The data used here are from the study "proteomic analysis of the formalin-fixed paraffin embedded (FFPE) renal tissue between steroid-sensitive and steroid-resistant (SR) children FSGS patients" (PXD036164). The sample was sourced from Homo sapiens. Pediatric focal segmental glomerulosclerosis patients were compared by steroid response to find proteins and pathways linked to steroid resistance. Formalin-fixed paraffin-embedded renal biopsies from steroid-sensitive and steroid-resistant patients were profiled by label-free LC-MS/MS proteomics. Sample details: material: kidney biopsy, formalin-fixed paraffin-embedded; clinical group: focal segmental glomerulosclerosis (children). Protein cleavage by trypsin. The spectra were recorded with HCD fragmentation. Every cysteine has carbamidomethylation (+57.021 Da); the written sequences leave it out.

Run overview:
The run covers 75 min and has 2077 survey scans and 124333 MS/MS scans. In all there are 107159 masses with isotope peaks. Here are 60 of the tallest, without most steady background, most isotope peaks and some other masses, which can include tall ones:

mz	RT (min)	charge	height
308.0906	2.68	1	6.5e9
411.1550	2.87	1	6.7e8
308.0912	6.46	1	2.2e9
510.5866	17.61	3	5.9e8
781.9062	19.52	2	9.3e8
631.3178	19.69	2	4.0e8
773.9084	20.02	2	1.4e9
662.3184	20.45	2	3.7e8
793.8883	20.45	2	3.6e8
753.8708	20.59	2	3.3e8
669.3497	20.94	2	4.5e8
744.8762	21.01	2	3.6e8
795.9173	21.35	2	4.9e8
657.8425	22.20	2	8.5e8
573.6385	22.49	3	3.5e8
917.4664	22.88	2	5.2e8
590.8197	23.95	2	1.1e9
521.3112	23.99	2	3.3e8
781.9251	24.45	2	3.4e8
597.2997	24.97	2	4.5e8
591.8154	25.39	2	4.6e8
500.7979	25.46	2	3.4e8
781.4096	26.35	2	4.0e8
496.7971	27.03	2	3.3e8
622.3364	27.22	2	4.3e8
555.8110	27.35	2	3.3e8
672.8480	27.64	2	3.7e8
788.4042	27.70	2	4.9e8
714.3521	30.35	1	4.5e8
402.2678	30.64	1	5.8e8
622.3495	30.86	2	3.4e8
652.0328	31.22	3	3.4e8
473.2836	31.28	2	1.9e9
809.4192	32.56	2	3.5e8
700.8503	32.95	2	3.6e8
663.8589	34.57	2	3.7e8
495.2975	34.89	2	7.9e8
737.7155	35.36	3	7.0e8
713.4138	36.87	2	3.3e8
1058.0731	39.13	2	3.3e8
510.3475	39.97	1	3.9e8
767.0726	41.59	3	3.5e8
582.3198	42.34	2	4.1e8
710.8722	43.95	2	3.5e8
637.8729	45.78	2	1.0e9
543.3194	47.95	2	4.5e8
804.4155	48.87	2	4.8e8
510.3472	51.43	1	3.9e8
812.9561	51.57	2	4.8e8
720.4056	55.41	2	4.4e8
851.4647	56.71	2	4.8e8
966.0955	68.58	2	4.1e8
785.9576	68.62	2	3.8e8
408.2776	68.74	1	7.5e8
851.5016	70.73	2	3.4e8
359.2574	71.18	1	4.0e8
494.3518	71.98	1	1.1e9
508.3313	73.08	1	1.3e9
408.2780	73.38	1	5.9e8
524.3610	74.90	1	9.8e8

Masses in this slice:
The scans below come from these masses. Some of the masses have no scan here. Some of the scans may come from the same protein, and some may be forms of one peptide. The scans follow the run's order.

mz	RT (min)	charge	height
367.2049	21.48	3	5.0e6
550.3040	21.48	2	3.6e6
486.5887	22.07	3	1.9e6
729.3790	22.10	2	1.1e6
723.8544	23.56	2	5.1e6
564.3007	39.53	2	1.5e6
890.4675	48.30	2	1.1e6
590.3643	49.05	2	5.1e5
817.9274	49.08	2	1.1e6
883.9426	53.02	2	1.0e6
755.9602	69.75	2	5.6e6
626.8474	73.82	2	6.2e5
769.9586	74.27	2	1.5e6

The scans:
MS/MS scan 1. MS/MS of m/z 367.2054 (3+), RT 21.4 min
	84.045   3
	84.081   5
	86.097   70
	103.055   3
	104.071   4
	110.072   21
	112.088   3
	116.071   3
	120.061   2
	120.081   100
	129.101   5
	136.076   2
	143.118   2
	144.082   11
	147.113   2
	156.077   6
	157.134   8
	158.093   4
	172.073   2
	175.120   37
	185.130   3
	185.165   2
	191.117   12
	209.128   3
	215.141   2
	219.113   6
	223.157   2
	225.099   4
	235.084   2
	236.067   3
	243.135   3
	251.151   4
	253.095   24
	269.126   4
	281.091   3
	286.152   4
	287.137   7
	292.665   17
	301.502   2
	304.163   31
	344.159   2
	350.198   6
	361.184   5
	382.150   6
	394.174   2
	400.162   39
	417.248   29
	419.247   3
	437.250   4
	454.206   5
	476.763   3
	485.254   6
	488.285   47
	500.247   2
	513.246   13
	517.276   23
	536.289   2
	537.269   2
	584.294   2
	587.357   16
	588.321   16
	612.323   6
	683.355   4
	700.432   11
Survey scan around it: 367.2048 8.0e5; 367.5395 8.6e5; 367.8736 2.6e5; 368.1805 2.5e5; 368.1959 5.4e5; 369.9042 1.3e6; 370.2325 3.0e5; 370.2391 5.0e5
First choice: FDHLVAIER
Confidence: very high
From: D-glutamate cyclase, mitochondrial (DGLUCY, Q7Z3D6)
Interpreted peaks:
immonium E-18	84.045
immonium L/I	86.097
immonium H	110.072
immonium R-17	112.088
immonium F	120.081
internal AI-28	157.134
y1-17	158.093
y1	175.120
internal AI	185.130
y3^2+	209.128
internal IE-28	215.141
internal HL-28	223.157
internal DH-28	225.099
internal IE	243.135
internal HL	251.151
internal DH	253.095
y2-18	286.152
y2-17	287.137
y2	304.163
b3-18	382.150
b3	400.162
y3	417.248
y7^2+	419.247
y8^2+	476.763
a4	485.254
y4	488.285
b4	513.246
y5	587.357
b5	612.323
b6	683.355
y6	700.432

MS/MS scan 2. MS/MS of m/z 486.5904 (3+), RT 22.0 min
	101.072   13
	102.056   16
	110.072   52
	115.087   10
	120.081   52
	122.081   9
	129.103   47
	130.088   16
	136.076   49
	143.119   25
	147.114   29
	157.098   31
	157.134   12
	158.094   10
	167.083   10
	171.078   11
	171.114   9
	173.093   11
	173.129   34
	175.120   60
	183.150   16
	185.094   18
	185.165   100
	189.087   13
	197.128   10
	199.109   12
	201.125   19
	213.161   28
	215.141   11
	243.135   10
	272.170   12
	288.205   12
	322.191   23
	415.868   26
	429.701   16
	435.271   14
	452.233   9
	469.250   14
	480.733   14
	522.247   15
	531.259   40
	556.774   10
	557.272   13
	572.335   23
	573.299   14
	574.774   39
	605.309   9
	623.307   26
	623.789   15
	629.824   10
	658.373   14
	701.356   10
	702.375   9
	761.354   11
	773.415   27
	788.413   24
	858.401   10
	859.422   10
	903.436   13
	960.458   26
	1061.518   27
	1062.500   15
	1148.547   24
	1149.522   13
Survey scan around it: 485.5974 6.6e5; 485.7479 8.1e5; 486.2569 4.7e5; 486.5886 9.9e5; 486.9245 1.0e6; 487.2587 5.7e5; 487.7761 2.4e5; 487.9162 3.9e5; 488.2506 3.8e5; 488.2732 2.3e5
First choice: VIPSTGDSEHLFR
Confidence: very high
From: Cadherin-related family member 2 (CDHR2, Q9BYE9)
Interpreted peaks:
immonium E	102.056
immonium H	110.072
immonium F	120.081
internal PS-28	157.098
y1-17	158.094
internal PS-18	167.083
internal ST-18	171.078
y1	175.120
internal PS	185.094
a2	185.165
internal ST	189.087
b2	213.161
y2	322.191
y11^3+	415.868
y3	435.271
y8^2+	480.733
y9-18^2+	522.247
y9^2+	531.259
y4	572.335
y10^2+	574.774
y11^2+	623.307
y6	788.413
y7	903.436
y8	960.458
y9	1061.518
y10	1148.547

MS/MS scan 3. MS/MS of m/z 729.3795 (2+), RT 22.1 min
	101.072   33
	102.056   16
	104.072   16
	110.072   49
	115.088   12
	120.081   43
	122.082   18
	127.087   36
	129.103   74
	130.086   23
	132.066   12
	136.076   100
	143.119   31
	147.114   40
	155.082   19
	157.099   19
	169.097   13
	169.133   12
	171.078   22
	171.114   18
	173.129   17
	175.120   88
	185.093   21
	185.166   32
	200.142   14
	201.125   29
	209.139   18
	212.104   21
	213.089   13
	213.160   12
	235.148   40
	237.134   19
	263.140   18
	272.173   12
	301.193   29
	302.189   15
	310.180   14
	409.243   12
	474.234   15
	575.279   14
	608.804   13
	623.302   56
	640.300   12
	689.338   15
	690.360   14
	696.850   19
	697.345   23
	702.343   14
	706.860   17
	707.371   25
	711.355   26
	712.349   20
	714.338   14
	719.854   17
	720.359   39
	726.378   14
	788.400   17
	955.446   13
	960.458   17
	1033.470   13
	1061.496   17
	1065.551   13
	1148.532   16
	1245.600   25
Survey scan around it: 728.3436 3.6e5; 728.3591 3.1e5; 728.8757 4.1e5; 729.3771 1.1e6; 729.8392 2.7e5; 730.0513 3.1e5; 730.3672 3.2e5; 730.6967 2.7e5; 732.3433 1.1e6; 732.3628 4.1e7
Same neutral mass as scan 2, at another charge and at about the same time. The peaks in common include scan 2's b2, y1, y6, y8, y9, y10 and y11^2+.
First choice: VIPSTGDSEHLFR
Confidence: very high
From: Cadherin-related family member 2 (CDHR2, Q9BYE9)
Interpreted peaks:
immonium E	102.056
immonium H	110.072
immonium F	120.081
y1	175.120
a2	185.166
b2	213.160
y11^2+	623.302
prec-18^2+	720.359
y6	788.400
y8	960.458
y9	1061.496
y10	1148.532
y11	1245.600

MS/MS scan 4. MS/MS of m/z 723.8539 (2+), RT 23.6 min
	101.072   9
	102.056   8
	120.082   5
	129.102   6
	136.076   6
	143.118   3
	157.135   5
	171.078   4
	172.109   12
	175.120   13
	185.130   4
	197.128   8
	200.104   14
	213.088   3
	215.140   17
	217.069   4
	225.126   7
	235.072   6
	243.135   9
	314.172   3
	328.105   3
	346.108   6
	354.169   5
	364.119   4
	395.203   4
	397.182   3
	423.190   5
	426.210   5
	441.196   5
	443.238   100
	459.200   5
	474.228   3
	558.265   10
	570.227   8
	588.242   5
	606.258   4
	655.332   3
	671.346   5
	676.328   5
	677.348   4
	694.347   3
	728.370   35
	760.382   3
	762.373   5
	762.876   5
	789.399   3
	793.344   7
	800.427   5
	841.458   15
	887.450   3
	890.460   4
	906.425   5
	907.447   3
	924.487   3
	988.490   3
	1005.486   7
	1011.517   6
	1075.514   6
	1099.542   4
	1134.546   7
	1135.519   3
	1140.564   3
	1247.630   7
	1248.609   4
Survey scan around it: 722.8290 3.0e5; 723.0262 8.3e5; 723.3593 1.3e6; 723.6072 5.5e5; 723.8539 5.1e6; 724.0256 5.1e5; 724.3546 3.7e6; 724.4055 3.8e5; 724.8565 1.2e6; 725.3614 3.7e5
First choice: ELESM(ox)IGIDPGNR
Confidence: very high
From: D-glutamate cyclase, mitochondrial (DGLUCY, Q7Z3D6)
Interpreted peaks:
a1	102.056
y1	175.120
internal DP	213.088
a2	215.140
b2-18	225.126
b2	243.135
internal ESM(ox)-18	346.108
b3-18	354.169
internal ESM(ox)	364.119
y4-17	426.210
b4-18	441.196
y4	443.238
y5	558.265
b5-18	588.242
b6-64	655.332
y6	671.346
y7	728.370
y8	841.458
y9-64	924.487
y9	988.490
y10	1075.514
y11-64	1140.564

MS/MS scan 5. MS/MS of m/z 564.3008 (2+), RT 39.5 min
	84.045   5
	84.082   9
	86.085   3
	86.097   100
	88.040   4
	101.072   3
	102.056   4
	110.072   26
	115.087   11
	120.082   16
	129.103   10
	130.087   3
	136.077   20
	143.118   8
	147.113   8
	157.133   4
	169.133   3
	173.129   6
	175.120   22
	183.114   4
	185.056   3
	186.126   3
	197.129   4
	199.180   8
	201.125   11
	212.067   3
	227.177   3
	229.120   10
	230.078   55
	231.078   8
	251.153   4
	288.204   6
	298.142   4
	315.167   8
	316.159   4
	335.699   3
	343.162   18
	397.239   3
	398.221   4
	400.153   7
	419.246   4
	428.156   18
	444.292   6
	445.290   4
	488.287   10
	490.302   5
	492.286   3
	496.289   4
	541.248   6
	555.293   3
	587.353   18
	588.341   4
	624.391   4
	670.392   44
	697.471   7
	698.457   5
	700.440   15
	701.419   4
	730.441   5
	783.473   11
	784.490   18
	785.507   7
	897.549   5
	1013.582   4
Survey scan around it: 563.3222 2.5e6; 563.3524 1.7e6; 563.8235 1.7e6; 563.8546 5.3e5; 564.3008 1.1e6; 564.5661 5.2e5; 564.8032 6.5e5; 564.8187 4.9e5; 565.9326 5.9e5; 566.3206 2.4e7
Against scan 1, the neutral mass is about 27.99 Da heavier. The peaks in common include scan 1's y1, y4, y5, y6 and y7^2+. Moved by the same mass: that scan's b3 to 428.156, b4 to 541.248.
First choice: (fo)-FDHLVAIER
Confidence: moderate
From: D-glutamate cyclase, mitochondrial (DGLUCY, Q7Z3D6), if the peptide is right
Interpreted peaks:
immonium E-18	84.045
immonium L/I	86.097
immonium D	88.040
immonium E	102.056
immonium H	110.072
immonium F	120.082
y1	175.120
y7^2+	419.246
b3	428.156
y4	488.287
b4	541.248
prec-18^2+	555.293
y5	587.353
y6	700.440

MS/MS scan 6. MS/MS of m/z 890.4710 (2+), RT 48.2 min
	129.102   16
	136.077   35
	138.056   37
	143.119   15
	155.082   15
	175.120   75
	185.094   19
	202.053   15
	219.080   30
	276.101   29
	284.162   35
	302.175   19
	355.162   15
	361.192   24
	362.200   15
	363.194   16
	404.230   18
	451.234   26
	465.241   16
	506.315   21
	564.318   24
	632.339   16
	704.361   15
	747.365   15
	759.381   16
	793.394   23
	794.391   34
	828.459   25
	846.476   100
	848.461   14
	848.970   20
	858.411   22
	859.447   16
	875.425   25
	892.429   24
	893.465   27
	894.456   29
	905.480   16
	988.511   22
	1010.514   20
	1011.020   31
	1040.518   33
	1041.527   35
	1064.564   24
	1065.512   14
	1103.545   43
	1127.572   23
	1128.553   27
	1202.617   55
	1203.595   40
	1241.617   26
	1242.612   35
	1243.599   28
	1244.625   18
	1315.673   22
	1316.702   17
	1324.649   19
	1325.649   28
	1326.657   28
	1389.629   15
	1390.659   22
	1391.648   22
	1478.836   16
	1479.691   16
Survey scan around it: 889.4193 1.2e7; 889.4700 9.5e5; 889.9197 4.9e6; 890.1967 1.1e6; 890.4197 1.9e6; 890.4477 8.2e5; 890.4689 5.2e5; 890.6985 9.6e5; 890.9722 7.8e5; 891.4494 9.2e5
First choice: TTVYIVDIQDIDSAAR
Confidence: very high
From: Cadherin-related family member 2 (CDHR2, Q9BYE9)
Interpreted peaks:
immonium Y	136.077
y1	175.120
b2-18	185.094
b3-18	284.162
b3	302.175
y4	404.230
b4	465.241
y6	632.339
y7	747.365
y8-17	858.411
y8	875.425
y9	988.511
y10	1103.545
y11	1202.617
b11-17	1244.625
y12	1315.673

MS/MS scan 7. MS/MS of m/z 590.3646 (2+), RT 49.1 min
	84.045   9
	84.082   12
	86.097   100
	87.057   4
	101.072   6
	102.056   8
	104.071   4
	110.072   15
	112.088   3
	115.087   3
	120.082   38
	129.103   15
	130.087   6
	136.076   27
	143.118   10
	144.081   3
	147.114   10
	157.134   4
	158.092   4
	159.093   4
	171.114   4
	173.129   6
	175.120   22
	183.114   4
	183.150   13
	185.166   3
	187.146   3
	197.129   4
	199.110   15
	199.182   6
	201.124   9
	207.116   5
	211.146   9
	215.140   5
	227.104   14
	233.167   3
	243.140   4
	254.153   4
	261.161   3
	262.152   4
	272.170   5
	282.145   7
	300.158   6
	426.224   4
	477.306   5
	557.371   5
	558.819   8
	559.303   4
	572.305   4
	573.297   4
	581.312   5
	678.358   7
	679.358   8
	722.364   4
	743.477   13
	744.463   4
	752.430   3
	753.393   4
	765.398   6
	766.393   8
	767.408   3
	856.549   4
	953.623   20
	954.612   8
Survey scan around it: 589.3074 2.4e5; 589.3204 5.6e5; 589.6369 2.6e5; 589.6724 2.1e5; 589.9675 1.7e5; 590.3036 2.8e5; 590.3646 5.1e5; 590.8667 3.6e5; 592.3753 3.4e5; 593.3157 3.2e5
First choice: PEPLSVVLLGR
Confidence: very high
From: Cadherin-related family member 2 (CDHR2, Q9BYE9)
Interpreted peaks:
immonium E-18	84.045
immonium L/I	86.097
immonium E	102.056
immonium R-17	112.088
y1-17	158.092
y1	175.120
a2	199.110
b2	227.104
y9^2+	477.306
y5	557.371
y7	743.477
y8	856.549
y9	953.623

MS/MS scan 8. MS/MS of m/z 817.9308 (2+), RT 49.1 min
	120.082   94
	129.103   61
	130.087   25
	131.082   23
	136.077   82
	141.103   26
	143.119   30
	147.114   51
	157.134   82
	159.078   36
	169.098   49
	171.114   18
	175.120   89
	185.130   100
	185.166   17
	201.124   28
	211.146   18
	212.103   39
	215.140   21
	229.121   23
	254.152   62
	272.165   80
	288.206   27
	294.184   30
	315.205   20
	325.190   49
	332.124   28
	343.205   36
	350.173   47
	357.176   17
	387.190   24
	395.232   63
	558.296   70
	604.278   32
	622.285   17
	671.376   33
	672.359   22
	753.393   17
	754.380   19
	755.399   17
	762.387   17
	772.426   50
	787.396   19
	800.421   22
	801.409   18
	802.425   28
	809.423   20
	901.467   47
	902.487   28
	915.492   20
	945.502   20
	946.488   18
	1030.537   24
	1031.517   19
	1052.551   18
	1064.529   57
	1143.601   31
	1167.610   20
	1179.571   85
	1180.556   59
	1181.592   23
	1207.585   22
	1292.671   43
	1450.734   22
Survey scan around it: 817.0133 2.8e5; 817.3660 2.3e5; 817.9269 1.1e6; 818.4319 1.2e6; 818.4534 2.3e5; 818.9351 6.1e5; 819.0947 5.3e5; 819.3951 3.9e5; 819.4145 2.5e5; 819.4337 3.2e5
First choice: LASALDYETLYTFK
Confidence: very high
From: Cadherin-related family member 2 (CDHR2, Q9BYE9)
Interpreted peaks:
immonium F	120.082
y1-18	129.103
y1-17	130.087
internal AS-28	131.082
immonium Y	136.077
y1	147.114
a2	157.134
internal AS	159.078
b2	185.130
internal LD-28	201.124
internal TL	215.140
internal LD	229.121
b3-18	254.152
b3	272.165
y2	294.184
a4	315.205
b4-18	325.190
b4	343.205
internal SALD	387.190
y3	395.232
y4	558.296
y5	671.376
y6-17	755.399
y6	772.426
prec-17^2+	809.423
y7	901.467
y8	1064.529
y9	1179.571
y10	1292.671
y12	1450.734

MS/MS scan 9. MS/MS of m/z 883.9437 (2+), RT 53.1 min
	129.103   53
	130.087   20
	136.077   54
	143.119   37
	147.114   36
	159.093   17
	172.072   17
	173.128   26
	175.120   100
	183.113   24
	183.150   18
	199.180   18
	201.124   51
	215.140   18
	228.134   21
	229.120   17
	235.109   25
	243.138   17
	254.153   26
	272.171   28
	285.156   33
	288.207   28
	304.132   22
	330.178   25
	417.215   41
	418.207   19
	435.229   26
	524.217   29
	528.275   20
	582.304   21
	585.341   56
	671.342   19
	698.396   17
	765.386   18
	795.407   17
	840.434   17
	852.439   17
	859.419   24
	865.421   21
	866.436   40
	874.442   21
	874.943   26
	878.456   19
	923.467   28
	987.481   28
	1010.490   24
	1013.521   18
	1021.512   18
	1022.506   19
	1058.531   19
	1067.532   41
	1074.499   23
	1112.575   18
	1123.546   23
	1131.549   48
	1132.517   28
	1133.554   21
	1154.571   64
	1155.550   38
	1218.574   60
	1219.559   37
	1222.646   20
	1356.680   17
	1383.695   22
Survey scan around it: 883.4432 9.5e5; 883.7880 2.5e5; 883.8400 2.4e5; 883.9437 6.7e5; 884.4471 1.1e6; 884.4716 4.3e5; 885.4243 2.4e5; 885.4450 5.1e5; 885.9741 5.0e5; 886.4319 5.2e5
First choice: ISFSLSGSGANYFM(ox)IR selected as M+1
Confidence: very high
From: Cadherin-related family member 2 (CDHR2, Q9BYE9)
Interpreted peaks:
immonium Y	136.077
a2	173.128
y1	175.120
b2-18	183.113
b2	201.124
y2	288.207
b3-18	330.178
b4-18	417.215
y3-17	418.207
b4	435.229
y4	582.304
y6	859.419
prec-18^2+	874.442
prec-17^2+	874.943
y8	987.481
b11	1021.512
b11 iso1	1022.506
y10-64	1067.532
y9	1074.499
y10	1131.549
y11-64	1154.571
y11	1218.574

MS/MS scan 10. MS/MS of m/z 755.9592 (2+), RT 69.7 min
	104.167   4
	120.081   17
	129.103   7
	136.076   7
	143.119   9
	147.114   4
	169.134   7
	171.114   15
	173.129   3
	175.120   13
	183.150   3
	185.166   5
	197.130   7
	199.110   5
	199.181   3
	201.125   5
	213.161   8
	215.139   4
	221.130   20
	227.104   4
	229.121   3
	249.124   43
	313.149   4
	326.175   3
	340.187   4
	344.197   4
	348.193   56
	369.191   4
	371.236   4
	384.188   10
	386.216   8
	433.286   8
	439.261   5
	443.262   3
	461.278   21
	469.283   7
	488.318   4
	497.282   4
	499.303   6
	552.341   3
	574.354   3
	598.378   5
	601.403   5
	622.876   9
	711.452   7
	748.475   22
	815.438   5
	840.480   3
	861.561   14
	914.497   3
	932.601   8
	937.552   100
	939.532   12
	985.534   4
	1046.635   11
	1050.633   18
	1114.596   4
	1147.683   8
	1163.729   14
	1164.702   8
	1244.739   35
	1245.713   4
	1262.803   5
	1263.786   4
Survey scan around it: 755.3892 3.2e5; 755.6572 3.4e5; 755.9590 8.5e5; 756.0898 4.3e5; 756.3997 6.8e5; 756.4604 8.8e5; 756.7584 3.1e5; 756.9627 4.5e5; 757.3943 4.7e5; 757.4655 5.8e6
First choice: TFVIIPELVLPNR
Confidence: very high
From: Cadherin-related family member 2 (CDHR2, Q9BYE9)
Interpreted peaks:
immonium F	120.081
y1	175.120
internal VI-28	185.166
internal PE-28	199.110
internal VI	213.161
a2	221.130
internal PE	227.104
b2	249.124
internal IPE	340.187
b3	348.193
y3-17	369.191
y3	386.216
a4	433.286
internal PELV	439.261
b4-18	443.262
b4	461.278
y8^2+	469.283
y4	499.303
internal PELVL	552.341
b5	574.354
y5	598.378
y6	711.452
y8	937.552
y9	1050.633
y10	1163.729
y11	1262.803

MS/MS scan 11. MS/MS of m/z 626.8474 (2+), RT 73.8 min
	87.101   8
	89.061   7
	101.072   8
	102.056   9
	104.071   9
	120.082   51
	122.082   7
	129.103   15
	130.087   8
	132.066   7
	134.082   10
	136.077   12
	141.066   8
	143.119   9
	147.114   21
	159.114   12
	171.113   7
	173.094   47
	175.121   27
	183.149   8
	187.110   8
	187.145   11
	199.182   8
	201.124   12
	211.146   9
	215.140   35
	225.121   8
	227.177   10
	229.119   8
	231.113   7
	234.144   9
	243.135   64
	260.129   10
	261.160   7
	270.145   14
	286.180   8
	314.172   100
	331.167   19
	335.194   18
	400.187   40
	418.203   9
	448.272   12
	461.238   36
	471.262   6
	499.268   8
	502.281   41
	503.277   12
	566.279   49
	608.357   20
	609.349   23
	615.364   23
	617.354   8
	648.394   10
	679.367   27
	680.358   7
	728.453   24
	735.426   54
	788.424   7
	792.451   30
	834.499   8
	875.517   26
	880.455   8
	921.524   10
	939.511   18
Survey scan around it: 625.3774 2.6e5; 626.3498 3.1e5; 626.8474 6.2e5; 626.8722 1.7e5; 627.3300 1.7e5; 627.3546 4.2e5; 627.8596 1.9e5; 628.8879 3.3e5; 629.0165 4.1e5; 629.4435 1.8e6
First choice: (fo)-TIAFLLPM(ox)FR
Confidence: moderate
Other contenders: (fo)-TIAFLLP(ox)MFR (very low)
Localization is not certain.
From: Probable ATP-dependent RNA helicase DDX46 (DDX46, Q7L014)
Interpreted peaks (top candidate):
a1	102.056
immonium F	120.082
y1	175.121
a2	215.140
b2-18	225.121
b2	243.135
a3	286.180
b3	314.172
b4	461.238
internal LLPM(ox)	471.262
y4-64	502.281
y4	566.279
y5-64	615.364
y5	679.367
y6-64	728.453
y6	792.451
y7-64	875.517
y7	939.511

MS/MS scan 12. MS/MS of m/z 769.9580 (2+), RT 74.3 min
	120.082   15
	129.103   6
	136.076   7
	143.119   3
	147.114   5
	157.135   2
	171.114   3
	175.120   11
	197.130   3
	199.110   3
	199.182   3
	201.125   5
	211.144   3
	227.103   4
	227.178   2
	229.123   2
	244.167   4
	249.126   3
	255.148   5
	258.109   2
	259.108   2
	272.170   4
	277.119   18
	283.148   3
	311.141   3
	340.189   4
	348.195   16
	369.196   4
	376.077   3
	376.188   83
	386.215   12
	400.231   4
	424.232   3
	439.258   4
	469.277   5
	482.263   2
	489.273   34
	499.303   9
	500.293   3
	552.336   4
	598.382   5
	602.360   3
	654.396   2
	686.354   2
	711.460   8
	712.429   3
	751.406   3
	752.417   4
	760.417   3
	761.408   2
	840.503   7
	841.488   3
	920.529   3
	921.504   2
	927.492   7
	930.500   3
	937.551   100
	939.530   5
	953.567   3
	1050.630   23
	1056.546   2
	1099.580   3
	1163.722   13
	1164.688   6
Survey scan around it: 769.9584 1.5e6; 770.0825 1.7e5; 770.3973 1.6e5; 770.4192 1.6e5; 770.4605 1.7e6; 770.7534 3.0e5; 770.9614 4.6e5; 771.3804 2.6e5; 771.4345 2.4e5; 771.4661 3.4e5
Against scan 10, this peptide measures about 28.00 Da heavier. Shared peaks include scan 10's y1, y3, y4, y6, y8, y8^2+, y9 and y10. Moved by the same mass: that scan's b2 to 277.119, b3 to 376.188, b4 to 489.273, b5 to 602.360.
First choice: (fo)-TFVIIPELVLPNR
Confidence: high
From: Cadherin-related family member 2 (CDHR2, Q9BYE9)
Interpreted peaks:
immonium F	120.082
y1	175.120
internal PE-28	199.110
internal II-28	199.182
internal IP	211.144
internal PE	227.103
internal II	227.178
a2	249.126
b2-18	259.108
b2	277.119
internal IPE	340.189
a3	348.195
b3	376.188
y3	386.215
internal PELV	439.258
y8^2+	469.277
b4	489.273
y4	499.303
b5	602.360
y6	711.460
y7	840.503
y8-17	920.529
y8	937.551
y9	1050.630
y10	1163.722

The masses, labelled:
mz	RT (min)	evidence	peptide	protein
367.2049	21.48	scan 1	FDHLVAIER	DGLUCY
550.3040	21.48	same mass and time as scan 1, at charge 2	FDHLVAIER	DGLUCY
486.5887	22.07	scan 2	VIPSTGDSEHLFR	CDHR2
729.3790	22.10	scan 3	VIPSTGDSEHLFR	CDHR2
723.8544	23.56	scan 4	ELESM(ox)IGIDPGNR	DGLUCY
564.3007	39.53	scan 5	(fo)-FDHLVAIER (uncertain)	DGLUCY, if the peptide is right
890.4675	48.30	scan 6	TTVYIVDIQDIDSAAR	CDHR2
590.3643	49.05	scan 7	PEPLSVVLLGR	CDHR2
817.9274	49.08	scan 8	LASALDYETLYTFK	CDHR2
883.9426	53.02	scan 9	ISFSLSGSGANYFM(ox)IR selected as M+1	CDHR2
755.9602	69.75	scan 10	TFVIIPELVLPNR	CDHR2
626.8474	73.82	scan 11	(fo)-TIAFLLPM(ox)FR (site uncertain)	DDX46
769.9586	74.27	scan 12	(fo)-TFVIIPELVLPNR	CDHR2

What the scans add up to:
- Scans 1 and 4: 2 peptides of D-glutamate cyclase, mitochondrial (DGLUCY, Q7Z3D6). These scans cover residues 297-309 and 428-436 of its 616 residues. Scan 5 may belong here too.
- Scans 2, 3, 6, 7, 8, 9, 10 and 12: 6 peptides of Cadherin-related family member 2 (CDHR2, Q9BYE9). These scans cover residues 81-94, 166-178, 730-745, 934-946, 1077-1092 and 1277-1287 of its 1310 residues.